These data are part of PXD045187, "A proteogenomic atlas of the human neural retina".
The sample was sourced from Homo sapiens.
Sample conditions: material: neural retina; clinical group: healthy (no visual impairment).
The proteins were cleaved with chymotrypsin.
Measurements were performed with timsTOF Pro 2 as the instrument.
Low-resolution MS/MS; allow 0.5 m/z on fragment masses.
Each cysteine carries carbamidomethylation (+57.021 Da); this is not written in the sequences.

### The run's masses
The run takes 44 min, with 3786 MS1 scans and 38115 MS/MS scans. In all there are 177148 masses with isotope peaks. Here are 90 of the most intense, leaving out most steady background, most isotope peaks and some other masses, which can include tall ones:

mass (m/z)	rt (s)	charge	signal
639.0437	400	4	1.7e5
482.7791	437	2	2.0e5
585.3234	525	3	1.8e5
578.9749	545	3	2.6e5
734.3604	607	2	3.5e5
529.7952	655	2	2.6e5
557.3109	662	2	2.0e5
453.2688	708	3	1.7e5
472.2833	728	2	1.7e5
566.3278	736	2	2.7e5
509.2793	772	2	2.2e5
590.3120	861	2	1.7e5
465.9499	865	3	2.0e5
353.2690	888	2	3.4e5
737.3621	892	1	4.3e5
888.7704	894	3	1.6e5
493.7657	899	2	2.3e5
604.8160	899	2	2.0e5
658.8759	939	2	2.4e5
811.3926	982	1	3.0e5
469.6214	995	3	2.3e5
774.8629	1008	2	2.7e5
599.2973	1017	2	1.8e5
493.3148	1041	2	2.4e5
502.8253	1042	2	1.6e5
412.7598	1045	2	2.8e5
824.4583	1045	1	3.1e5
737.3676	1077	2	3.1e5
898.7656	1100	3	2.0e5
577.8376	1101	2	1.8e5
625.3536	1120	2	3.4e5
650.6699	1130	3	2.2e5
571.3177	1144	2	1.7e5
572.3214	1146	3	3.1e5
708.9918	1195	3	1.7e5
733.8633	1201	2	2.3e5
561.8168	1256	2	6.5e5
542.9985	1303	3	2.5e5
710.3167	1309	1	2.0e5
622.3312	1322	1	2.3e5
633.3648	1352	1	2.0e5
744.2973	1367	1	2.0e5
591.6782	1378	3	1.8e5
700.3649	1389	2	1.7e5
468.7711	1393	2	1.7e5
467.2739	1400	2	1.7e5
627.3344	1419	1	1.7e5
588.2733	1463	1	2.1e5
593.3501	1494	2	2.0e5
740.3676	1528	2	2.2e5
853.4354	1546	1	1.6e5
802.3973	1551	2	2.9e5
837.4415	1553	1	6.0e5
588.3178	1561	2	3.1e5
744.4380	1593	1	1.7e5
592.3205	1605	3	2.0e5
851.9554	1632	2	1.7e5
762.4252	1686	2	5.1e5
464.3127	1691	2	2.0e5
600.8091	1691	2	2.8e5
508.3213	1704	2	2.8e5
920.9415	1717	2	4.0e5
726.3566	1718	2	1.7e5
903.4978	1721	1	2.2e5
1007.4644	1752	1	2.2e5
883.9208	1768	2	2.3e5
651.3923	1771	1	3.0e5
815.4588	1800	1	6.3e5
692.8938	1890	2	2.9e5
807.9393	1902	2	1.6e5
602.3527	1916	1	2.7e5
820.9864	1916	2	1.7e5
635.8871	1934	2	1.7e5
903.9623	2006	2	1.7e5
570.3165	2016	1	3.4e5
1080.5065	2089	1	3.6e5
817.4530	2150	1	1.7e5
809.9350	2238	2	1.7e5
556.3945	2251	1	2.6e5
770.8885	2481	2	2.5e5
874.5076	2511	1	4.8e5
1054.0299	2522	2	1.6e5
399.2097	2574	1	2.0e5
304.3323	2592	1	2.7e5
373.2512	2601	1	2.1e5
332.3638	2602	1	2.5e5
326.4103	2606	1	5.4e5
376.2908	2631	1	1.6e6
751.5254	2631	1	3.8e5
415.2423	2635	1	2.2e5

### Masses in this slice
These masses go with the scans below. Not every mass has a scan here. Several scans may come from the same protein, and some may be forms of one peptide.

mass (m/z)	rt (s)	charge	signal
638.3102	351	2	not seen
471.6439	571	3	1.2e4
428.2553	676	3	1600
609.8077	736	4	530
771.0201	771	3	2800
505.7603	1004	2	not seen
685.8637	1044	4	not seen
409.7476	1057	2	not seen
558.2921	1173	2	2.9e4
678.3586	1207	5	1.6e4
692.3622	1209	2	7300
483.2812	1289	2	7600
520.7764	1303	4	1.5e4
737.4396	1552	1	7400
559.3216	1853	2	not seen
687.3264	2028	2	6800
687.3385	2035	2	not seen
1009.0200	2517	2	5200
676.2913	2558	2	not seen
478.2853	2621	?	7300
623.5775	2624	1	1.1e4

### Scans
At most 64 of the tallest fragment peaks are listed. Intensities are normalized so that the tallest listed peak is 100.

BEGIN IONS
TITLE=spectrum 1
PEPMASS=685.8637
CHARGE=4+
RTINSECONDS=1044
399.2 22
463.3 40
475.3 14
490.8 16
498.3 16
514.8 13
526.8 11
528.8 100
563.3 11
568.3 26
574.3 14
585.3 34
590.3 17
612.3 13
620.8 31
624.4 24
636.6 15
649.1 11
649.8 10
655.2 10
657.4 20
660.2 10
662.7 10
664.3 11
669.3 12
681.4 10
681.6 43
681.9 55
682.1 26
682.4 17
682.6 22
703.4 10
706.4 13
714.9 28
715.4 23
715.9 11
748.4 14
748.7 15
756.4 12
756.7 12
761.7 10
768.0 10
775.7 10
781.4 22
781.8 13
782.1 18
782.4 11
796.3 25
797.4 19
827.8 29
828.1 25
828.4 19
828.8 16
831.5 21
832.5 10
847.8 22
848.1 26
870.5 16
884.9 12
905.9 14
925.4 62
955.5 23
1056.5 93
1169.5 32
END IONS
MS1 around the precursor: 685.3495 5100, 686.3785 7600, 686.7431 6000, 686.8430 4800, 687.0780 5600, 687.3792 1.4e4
Candidate peptides: {"AQAKVGSLDNAHHVPGGGNVKIDSQKL": "99%"}
Peaks accounted for: 399.2 -> b4+, 475.3 -> y4+, 498.3 -> b5+, 528.8 -> b11++ or b16+++, 590.3 -> y5+, 624.4 -> b7-H2O+ or y18+++, 681.6 -> p-H2O++++, 703.4 -> y6+, 714.9 -> b14++, 831.5 -> y7+, 832.5 -> y7+ M+1, 870.5 -> b9+, 905.9 -> b19++, 955.5 -> b20++

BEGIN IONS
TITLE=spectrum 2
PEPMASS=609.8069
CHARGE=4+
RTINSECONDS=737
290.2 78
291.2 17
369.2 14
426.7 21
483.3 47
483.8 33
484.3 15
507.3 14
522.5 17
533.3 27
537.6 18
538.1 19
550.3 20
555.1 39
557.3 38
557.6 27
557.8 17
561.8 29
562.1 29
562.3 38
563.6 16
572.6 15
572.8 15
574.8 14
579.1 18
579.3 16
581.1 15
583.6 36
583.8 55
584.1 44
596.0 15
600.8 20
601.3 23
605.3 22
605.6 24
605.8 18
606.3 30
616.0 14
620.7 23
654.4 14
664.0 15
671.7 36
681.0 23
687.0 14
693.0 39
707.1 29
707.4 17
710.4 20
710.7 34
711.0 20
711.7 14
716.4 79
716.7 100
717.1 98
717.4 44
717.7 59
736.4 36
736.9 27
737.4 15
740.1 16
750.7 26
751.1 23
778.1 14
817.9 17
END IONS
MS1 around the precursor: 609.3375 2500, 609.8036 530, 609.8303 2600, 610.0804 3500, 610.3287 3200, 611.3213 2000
Candidate peptides: {"DATHAERAIPVSREEKPTSAPSS": "99%"}
Peaks accounted for: 290.2 -> y3+, 426.7 -> b8++, 483.3 -> b9++, 555.1 -> b15+++, 605.6 -> p-H2O++++, 671.7 -> y19+++, 693.0 -> b19+++, 716.7 -> b20+++, 736.4 -> y14++

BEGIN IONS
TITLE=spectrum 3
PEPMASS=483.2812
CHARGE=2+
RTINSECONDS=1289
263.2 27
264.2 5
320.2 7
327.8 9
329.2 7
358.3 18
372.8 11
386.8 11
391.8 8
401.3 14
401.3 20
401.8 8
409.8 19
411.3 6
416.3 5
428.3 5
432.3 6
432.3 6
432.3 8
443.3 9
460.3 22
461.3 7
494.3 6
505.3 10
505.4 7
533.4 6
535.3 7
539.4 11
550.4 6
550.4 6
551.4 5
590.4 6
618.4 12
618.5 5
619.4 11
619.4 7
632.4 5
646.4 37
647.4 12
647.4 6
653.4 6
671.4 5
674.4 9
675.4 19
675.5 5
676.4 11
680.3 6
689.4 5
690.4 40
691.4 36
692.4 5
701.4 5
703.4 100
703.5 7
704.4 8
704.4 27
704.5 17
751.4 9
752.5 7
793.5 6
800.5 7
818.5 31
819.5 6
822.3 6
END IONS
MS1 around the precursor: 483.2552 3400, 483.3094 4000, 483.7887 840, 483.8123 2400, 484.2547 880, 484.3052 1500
Candidate peptides: {"FKRTLGPF": "99%"}
Peaks accounted for: 263.2 -> y2+, 320.2 -> y3+, 409.8 -> y7++, 432.3 -> b3+, 505.3 -> a4+, 533.4 -> b4+, 618.4 -> a5+, 646.4 -> b5+, 647.4 -> b5+ M+1, 675.4 -> a6+, 690.4 -> y6+, 703.4 -> b6+, 818.5 -> y7+, 819.5 -> y7+ M+1

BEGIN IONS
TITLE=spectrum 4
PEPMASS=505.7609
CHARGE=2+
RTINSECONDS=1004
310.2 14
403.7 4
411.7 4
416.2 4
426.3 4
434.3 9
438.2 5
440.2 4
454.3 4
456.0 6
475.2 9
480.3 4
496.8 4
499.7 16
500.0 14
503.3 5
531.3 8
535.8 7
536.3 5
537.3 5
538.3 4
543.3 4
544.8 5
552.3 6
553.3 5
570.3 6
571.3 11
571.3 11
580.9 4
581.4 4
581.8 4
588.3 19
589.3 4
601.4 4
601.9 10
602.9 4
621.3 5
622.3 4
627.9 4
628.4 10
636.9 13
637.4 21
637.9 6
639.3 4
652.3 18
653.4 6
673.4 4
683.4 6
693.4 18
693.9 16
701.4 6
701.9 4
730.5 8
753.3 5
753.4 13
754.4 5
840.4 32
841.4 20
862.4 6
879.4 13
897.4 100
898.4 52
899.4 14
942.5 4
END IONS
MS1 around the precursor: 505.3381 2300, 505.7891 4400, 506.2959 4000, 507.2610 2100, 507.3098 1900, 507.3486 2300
Candidate peptides: {"IGSTDNIKY": "99%"}
Peaks accounted for: 310.2 -> y2+, 570.3 -> b6-H2O+, 571.3 -> b6-NH3+, 588.3 -> b6+, 589.3 -> b6+ M+1, 652.3 -> y5+, 653.4 -> y5+ M+1, 673.4 -> a7+, 683.4 -> b7-H2O+, 701.4 -> b7+, 753.4 -> y6+, 754.4 -> y6+ M+1, 840.4 -> y7+, 841.4 -> y7+ M+1, 879.4 -> y8-H2O+, 897.4 -> y8+, 898.4 -> y8+ M+1

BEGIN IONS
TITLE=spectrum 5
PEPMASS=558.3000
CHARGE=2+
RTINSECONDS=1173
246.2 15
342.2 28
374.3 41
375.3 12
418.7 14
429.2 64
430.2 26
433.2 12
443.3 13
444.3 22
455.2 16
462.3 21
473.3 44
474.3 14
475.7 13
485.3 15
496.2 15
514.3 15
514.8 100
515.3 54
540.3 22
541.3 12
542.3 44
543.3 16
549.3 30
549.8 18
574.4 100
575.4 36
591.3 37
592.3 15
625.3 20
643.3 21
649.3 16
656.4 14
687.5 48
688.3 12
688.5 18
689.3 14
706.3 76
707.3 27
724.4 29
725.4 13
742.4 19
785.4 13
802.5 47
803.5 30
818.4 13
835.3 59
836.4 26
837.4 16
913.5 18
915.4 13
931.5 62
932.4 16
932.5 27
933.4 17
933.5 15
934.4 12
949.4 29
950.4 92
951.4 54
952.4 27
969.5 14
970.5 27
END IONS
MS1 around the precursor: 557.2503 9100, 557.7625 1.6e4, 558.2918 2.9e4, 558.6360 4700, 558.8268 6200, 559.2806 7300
Candidate peptides: {"SPEDLTVKVQ": "99%"}
Peaks accounted for: 246.2 -> y2+, 374.3 -> y3+, 375.3 -> y3+ M+1, 429.2 -> b4+, 473.3 -> y4+, 474.3 -> y4+ M+1, 514.8 -> y9++, 542.3 -> b5+, 543.3 -> b5+ M+1, 549.3 -> p-H2O++, 574.4 -> y5+, 575.4 -> y5+ M+1, 625.3 -> b6-H2O+, 643.3 -> b6+, 687.5 -> y6+, 688.3 -> y6+ M+1, 724.4 -> b7-H2O+, 725.4 -> b7-H2O+ M+1, 742.4 -> b7+, 785.4 -> y7-NH3+, 802.5 -> y7+, 803.5 -> y7+ M+1, 913.5 -> y8-H2O+, 931.5 -> y8+, 932.4 -> y8+ M+1, 969.5 -> b9+

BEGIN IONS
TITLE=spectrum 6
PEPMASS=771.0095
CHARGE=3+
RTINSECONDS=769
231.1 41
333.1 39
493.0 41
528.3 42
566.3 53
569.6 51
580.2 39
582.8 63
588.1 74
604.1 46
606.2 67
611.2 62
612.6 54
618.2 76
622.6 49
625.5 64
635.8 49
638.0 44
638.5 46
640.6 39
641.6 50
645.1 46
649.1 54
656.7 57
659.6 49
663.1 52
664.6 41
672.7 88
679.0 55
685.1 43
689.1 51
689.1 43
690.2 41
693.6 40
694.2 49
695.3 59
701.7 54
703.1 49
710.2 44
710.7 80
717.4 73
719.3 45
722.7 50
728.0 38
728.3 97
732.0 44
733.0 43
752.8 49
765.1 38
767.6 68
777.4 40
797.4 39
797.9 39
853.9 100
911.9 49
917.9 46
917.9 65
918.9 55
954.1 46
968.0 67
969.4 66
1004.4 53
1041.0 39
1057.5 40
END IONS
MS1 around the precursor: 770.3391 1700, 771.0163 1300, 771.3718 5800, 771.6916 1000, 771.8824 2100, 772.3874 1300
Candidate peptides: {"DDFVEIHGKHNERQDDHGY": "75%", "none of these": "25%"}
Peaks accounted for: 231.1 -> b2+, 606.2 -> y5+ or b5+, 635.8 -> y10++, 719.3 -> b6+, 728.3 -> y12++, 765.1 -> p-H2O+++, 917.9 -> y15++, 1041.0 -> y17++

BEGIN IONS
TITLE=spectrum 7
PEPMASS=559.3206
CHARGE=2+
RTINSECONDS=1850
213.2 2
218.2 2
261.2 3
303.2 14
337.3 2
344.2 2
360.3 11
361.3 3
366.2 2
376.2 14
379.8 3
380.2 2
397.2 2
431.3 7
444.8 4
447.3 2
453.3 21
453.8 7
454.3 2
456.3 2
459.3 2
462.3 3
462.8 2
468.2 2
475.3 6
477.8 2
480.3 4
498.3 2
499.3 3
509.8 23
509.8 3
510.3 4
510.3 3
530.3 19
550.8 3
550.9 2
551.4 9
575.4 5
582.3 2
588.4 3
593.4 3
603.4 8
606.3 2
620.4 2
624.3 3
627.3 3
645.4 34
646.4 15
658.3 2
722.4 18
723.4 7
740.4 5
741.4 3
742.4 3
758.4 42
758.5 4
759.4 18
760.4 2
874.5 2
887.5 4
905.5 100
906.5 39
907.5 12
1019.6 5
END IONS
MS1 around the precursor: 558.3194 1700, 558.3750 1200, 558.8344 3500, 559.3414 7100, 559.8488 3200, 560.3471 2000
Candidate peptides: {"VIFLDVKHF": "99%"}
Peaks accounted for: 213.2 -> b2+, 303.2 -> y2+, 360.3 -> b3+, 361.3 -> b3+ M+1, 379.8 -> y6++, 431.3 -> y3+, 453.3 -> y7++, 509.8 -> y8++, 530.3 -> y4+, 588.4 -> b5+, 627.3 -> y5-H2O+, 645.4 -> y5+, 646.4 -> y5+ M+1, 740.4 -> y6-H2O+, 758.4 -> y6+, 887.5 -> y7-H2O+, 905.5 -> y7+, 906.5 -> y7+ M+1

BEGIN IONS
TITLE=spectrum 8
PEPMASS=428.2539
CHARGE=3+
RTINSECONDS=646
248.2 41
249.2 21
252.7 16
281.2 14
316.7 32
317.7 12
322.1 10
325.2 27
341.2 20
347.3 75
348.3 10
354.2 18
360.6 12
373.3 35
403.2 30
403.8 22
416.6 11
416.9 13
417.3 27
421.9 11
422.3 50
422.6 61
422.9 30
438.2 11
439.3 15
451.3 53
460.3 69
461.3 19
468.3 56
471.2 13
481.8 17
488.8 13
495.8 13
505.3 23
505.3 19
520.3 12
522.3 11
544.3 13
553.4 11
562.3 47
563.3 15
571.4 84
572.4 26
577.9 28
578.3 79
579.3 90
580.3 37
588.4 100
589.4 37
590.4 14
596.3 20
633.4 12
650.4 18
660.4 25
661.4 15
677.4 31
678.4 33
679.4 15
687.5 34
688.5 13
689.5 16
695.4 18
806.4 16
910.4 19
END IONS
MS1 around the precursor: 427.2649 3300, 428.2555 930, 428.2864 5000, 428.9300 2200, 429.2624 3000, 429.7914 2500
Candidate peptides: {"QPKGGQVQIVTK": "99%"}
Peaks accounted for: 248.2 -> y2+, 347.3 -> y3+, 354.2 -> b3+, 403.2 -> b8-H2O++, 422.6 -> p-H2O+++, 451.3 -> b5-NH3+, 460.3 -> y4+, 461.3 -> y4+ M+1, 468.3 -> b5+, 577.9 -> y11++, 588.4 -> y5+, 589.4 -> y5+ M+1, 596.3 -> b6+, 687.5 -> y6+, 688.5 -> y6+ M+1, 695.4 -> b7+

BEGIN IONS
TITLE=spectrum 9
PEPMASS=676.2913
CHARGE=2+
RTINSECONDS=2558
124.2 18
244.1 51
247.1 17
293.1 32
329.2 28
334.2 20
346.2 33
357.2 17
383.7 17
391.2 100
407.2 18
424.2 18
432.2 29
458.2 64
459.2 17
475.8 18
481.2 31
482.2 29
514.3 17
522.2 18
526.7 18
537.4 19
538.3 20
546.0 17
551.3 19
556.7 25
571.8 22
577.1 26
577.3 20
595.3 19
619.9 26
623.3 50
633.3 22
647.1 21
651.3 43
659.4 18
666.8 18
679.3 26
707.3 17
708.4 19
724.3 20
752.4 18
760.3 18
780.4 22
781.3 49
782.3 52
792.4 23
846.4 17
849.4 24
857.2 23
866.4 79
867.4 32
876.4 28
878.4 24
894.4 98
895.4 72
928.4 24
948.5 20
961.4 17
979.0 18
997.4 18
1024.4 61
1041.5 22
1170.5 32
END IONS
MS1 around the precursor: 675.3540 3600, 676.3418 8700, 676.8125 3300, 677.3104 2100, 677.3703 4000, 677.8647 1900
Candidate peptides: {"DQFFGEGLFEY": "99%"}
Peaks accounted for: 244.1 -> b2+, 293.1 -> y2-H2O+, 391.2 -> b3+, 458.2 -> y3+, 459.2 -> y3+ M+1, 538.3 -> b4+, 577.3 -> b5-H2O+, 595.3 -> b5+, 707.3 -> b6-NH3+, 724.3 -> b6+, 781.3 -> b7+, 876.4 -> b8-H2O+, 894.4 -> b8+, 895.4 -> b8+ M+1, 961.4 -> y8+, 1024.4 -> b9-NH3+, 1041.5 -> b9+, 1170.5 -> b10+

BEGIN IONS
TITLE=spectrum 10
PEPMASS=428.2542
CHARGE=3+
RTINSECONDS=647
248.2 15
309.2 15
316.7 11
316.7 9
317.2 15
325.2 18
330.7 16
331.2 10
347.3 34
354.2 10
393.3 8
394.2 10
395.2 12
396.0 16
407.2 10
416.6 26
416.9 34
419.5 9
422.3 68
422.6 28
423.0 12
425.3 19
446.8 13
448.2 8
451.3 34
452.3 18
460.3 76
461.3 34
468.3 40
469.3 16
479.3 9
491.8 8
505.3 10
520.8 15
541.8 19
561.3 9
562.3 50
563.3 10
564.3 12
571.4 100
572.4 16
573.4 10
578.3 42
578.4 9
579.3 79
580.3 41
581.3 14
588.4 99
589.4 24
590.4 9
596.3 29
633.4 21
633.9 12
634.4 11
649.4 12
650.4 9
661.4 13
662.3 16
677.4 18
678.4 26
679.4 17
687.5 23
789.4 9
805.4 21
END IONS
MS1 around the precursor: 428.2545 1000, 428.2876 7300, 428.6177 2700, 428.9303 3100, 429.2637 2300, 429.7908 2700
Same precursor as scan 8 and at about the same time. The peaks in common include scan 8's b3+, b5+, b6+, y2+, y3+, y4+, y5+ and y6+.
Candidate peptides: {"QPKGGQVQIVTK": "99%"}
Peaks accounted for: 248.2 -> y2+, 347.3 -> y3+, 354.2 -> b3+, 393.3 -> b4-H2O+, 394.2 -> b4-NH3+, 422.3 -> p-H2O+++, 451.3 -> b5-NH3+, 460.3 -> y4+, 468.3 -> b5+, 469.3 -> b5+ M+1, 571.4 -> y5-NH3+, 572.4 -> y5-NH3+ M+1, 578.3 -> y11++ or b6-H2O+, 588.4 -> y5+, 589.4 -> y5+ M+1, 596.3 -> b6+, 687.5 -> y6+

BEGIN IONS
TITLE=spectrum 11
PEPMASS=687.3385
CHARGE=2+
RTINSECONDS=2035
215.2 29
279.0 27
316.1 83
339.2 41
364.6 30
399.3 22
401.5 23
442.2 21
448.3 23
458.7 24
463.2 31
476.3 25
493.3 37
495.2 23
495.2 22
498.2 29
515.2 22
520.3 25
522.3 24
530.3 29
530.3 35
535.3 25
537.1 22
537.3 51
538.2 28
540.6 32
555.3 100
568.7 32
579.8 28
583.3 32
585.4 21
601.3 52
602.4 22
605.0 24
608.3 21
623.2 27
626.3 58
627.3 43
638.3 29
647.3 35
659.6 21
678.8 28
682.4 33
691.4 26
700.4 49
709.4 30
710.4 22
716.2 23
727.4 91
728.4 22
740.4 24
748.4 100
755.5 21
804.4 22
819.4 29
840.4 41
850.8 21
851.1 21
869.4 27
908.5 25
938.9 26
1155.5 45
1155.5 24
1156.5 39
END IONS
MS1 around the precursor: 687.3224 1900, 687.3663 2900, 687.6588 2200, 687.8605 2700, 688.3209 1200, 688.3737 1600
Candidate peptides: {"ESPQLATLAEDVT": "99%"}
Peaks accounted for: 442.2 -> b4+, 463.2 -> y4+, 537.3 -> b5-H2O+, 555.3 -> b5+, 608.3 -> b6-H2O+, 626.3 -> b6+, 647.3 -> y6+, 709.4 -> b7-H2O+, 727.4 -> b7+, 728.4 -> b7+ M+1, 748.4 -> y7+, 819.4 -> y8+, 840.4 -> b8+, 1155.5 -> b11+

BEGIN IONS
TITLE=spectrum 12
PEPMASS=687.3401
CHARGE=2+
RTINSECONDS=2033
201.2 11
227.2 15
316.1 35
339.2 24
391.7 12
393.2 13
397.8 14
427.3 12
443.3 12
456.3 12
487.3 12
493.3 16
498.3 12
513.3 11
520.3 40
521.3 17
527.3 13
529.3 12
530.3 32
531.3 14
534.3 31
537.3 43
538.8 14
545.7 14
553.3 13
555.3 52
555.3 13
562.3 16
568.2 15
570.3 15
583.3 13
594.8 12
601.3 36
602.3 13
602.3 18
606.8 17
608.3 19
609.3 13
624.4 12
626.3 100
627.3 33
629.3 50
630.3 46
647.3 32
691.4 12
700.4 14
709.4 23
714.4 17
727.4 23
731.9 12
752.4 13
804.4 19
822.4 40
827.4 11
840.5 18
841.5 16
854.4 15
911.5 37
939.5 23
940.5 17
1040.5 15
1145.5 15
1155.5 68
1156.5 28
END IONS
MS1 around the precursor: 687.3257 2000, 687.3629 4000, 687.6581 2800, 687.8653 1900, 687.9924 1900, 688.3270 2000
The same precursor as scan 11 and at about the same time. Recurring here: scan 11's b5+, b6+, b7+, b8+, b11+ and y6+.
Candidate peptides: {"ESPQLATLAEDVT": "99%"}
Peaks accounted for: 201.2 -> y2-H2O+, 316.1 -> y3-H2O+, 527.3 -> a5+, 534.3 -> y5+, 537.3 -> b5-H2O+, 555.3 -> b5+, 608.3 -> b6-H2O+, 626.3 -> b6+, 627.3 -> b6+ M+1, 647.3 -> y6+, 709.4 -> b7-H2O+, 727.4 -> b7+, 822.4 -> b8-H2O+, 840.5 -> b8+, 911.5 -> b9+, 1040.5 -> b10+, 1155.5 -> b11+, 1156.5 -> b11+ M+1

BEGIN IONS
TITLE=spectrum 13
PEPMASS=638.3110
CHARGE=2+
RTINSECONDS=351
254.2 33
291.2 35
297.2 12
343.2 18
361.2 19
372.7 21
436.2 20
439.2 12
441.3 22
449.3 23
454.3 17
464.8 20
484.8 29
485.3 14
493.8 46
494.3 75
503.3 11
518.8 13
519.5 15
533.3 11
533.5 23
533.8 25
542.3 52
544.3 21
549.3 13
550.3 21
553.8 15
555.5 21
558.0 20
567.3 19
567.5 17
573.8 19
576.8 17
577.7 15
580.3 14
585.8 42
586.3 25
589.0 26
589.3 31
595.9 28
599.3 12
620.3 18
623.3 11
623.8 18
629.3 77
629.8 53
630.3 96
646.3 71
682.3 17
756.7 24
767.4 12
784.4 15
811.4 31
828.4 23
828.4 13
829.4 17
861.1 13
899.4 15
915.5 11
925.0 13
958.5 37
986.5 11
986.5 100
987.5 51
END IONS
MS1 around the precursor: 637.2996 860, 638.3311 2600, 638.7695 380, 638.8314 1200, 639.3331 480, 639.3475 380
Candidate peptides: {"SREEKPTSAPSS": "99%"}
Peaks accounted for: 343.2 -> y4-H2O+, 361.2 -> y4+, 485.3 -> b4-NH3+, 493.8 -> b9++, 542.3 -> b10++, 549.3 -> y6+, 585.8 -> b11++ or y11-H2O++, 629.3 -> p-H2O++, 630.3 -> b5+, 646.3 -> y7+, 811.4 -> b7-NH3+, 828.4 -> b7+, 915.5 -> b8+, 986.5 -> b9+, 987.5 -> b9+ M+1

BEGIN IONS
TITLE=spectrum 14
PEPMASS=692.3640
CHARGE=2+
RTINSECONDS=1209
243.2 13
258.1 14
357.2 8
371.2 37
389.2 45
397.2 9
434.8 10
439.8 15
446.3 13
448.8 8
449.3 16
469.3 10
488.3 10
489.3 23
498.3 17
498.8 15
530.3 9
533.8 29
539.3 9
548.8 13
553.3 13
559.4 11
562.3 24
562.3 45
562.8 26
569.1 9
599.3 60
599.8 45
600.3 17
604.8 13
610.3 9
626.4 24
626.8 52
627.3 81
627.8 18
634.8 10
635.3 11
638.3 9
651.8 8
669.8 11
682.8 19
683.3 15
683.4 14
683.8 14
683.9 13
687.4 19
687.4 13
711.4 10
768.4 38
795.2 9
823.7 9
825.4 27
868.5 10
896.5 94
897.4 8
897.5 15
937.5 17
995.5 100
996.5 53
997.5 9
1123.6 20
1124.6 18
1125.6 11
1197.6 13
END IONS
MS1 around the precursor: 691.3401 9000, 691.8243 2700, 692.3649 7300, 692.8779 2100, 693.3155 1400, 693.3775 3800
Candidate peptides: {"SVPRGEAAGAVQEL": "99%"}
Peaks accounted for: 243.2 -> y2-H2O+, 371.2 -> y3-H2O+, 389.2 -> y3+, 469.3 -> a5+, 488.3 -> y4+, 559.4 -> y5+, 562.3 -> b12++, 599.3 -> y12++ or y6-NH3+, 626.4 -> b6+, 626.8 -> b13++, 683.3 -> p-H2O++, 687.4 -> y7+, 768.4 -> b8+, 825.4 -> b9+, 868.5 -> a10+, 896.5 -> b10+, 897.4 -> b10+ M+1, 995.5 -> b11+, 996.5 -> b11+ M+1, 1123.6 -> b12+, 1197.6 -> y12+

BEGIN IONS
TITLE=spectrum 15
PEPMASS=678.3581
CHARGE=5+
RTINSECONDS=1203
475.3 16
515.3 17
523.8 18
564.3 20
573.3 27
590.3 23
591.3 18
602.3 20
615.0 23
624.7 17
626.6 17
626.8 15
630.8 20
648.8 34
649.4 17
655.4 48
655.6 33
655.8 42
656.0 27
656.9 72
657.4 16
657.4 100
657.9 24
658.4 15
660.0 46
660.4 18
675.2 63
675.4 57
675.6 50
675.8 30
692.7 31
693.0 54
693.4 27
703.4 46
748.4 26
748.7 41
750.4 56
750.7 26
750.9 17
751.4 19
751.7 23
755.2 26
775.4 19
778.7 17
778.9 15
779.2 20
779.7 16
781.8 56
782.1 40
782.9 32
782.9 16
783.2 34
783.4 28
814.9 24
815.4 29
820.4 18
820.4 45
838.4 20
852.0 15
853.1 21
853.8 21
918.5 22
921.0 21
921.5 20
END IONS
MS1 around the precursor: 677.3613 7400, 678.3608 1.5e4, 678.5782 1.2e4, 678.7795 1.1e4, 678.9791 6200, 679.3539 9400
Relative to scan 1, this peptide measures about 647.33 Da heavier. The peaks in common include that scan's y4+, y5+ and y6+.
Candidate peptides: {"DFKEKAQAKVGSLDNAHHVPGGGNVKIDSQKL": "90%"}
Peaks accounted for: 475.3 -> y4+, 573.3 -> b10++ or y5-NH3+, 590.3 -> y5+, 660.0 -> b18+++, 703.4 -> y6+, 748.7 -> y22+++, 781.8 -> y23+++, 852.0 -> b16++, 918.5 -> b8+

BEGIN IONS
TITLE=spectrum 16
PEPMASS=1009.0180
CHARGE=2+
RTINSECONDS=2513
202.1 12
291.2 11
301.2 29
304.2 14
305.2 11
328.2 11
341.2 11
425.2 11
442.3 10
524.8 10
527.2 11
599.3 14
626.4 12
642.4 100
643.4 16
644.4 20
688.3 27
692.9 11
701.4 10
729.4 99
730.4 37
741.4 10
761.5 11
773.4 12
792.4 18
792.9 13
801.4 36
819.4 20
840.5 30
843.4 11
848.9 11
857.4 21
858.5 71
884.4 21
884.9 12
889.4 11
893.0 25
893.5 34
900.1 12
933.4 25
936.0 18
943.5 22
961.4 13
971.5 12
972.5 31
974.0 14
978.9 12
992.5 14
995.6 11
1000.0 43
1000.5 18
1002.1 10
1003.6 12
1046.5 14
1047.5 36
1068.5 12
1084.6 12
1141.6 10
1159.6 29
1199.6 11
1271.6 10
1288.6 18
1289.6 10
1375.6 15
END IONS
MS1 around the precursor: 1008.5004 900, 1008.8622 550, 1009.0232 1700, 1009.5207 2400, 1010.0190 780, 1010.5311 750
Candidate peptides: {"SNVSSSGSINLLESPQLATL": "90%"}
Peaks accounted for: 202.1 -> b2+, 301.2 -> b3+, 304.2 -> y3+, 642.4 -> y6+, 643.4 -> y6+ M+1, 688.3 -> b8-H2O+, 729.4 -> y7+, 730.4 -> y7+ M+1, 801.4 -> b9-H2O+, 819.4 -> b9+, 840.5 -> y8-H2O+, 858.5 -> y8+, 933.4 -> b10+, 971.5 -> y9+, 1000.0 -> p-H2O++, 1046.5 -> b11+, 1084.6 -> y10+, 1141.6 -> b12-H2O+, 1159.6 -> b12+, 1271.6 -> b13-NH3+, 1288.6 -> b13+, 1289.6 -> b13+ M+1, 1375.6 -> b14+

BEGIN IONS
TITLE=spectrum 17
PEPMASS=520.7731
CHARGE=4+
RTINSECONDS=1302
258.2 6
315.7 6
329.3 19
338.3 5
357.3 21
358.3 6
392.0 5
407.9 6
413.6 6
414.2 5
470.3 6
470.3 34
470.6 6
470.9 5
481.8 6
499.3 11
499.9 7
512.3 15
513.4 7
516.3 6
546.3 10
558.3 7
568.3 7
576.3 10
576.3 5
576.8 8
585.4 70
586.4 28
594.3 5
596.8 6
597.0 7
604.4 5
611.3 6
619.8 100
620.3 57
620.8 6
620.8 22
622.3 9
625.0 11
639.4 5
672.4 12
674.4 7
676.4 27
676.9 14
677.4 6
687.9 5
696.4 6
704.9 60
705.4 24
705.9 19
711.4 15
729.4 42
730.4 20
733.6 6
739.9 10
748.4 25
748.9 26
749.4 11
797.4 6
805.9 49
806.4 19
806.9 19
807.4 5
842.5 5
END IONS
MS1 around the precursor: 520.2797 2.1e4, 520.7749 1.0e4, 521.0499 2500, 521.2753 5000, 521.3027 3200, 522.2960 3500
Candidate peptides: {"RTVLDSGISEVRSDRDKF": "99%"}
Peaks accounted for: 258.2 -> b2+, 329.3 -> a3+, 357.3 -> b3+, 358.3 -> b3+ M+1, 470.3 -> b4+, 576.3 -> y9++, 585.4 -> b5+, 586.4 -> b5+ M+1, 619.8 -> y10++, 672.4 -> b6+, 676.4 -> y11++, 704.9 -> y12++, 711.4 -> b7-H2O+, 729.4 -> b7+, 730.4 -> b7+ M+1, 748.4 -> y13++, 805.9 -> y14++, 842.5 -> b8+

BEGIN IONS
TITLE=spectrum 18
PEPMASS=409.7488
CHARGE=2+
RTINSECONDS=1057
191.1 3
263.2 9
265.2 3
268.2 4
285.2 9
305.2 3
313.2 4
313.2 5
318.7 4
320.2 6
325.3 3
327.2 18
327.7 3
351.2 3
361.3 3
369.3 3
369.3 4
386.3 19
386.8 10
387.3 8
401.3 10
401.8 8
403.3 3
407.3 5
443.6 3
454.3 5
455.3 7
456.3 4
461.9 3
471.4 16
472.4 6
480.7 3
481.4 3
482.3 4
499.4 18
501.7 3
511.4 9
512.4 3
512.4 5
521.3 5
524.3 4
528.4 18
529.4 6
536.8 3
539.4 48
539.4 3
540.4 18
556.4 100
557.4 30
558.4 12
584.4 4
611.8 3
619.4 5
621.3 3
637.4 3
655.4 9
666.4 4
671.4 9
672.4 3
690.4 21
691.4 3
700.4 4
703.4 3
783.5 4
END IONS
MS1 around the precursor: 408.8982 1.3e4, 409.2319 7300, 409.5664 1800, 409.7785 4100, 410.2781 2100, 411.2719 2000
Relative to scan 3, the neutral mass is about 147.06 Da lighter. The peaks in common include that scan's y2+, y3+ and y6+. Moved by the same mass: scan 3's b3+ to 285.2 (b2+ here), b4+ to 386.3 (b3+ here), b5+ to 499.4 (b4+ here), b6+ to 556.4 (b5+ here).
Candidate peptides: {"KRTLGPF": "99%"}
Peaks accounted for: 263.2 -> y2+, 268.2 -> b2-NH3+, 285.2 -> b2+, 320.2 -> y3+, 327.2 -> b6++, 369.3 -> b3-NH3+, 386.3 -> b3+, 471.4 -> a4+, 481.4 -> b4-H2O+, 482.3 -> b4-NH3+, 499.4 -> b4+, 528.4 -> a5+, 539.4 -> b5-NH3+, 556.4 -> b5+, 557.4 -> b5+ M+1, 690.4 -> y6+, 691.4 -> y6+ M+1

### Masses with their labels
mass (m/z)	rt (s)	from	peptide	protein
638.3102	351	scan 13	SREEKPTSAPSS	CRYAA
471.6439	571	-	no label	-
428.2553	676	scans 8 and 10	QPKGGQVQIVTK	MAP2
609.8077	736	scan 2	DATHAERAIPVSREEKPTSAPSS	CRYAA
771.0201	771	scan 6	DDFVEIHGKHNERQDDHGY (uncertain)	CRYAA, if the peptide is right
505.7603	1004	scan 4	IGSTDNIKY	MAP2
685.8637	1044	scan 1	AQAKVGSLDNAHHVPGGGNVKIDSQKL	MAP2
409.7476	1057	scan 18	KRTLGPF	CRYAA
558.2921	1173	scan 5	SPEDLTVKVQ	CRYAA
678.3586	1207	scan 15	DFKEKAQAKVGSLDNAHHVPGGGNVKIDSQKL	MAP2
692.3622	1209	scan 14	SVPRGEAAGAVQEL	PCSK1N
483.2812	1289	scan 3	FKRTLGPF	CRYAA
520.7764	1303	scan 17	RTVLDSGISEVRSDRDKF	CRYAA
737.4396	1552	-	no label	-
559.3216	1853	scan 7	VIFLDVKHF	CRYAA
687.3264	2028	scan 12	ESPQLATLAEDVT	MAP2
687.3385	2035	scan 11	ESPQLATLAEDVT	MAP2
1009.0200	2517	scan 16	SNVSSSGSINLLESPQLATL	MAP2
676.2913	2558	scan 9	DQFFGEGLFEY	CRYAA
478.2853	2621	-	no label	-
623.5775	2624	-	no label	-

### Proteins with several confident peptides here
- Scans 1, 4, 8, 10, 11, 12, 15 and 16: 6 peptides of Microtubule-associated protein 2 (MAP2, P11137). These scans cover residues 1677-1697, 1731-1762 and 1795-1819 of its 1827 residues.
- Scans 2, 3, 5, 7, 9, 13, 17 and 18: 8 peptides of Alpha-crystallin A chain (CRYAA, P02489). These scans cover residues 10-17, 24-34, 54-90 and 151-173 of its 173 residues. Scan 6 may belong here too.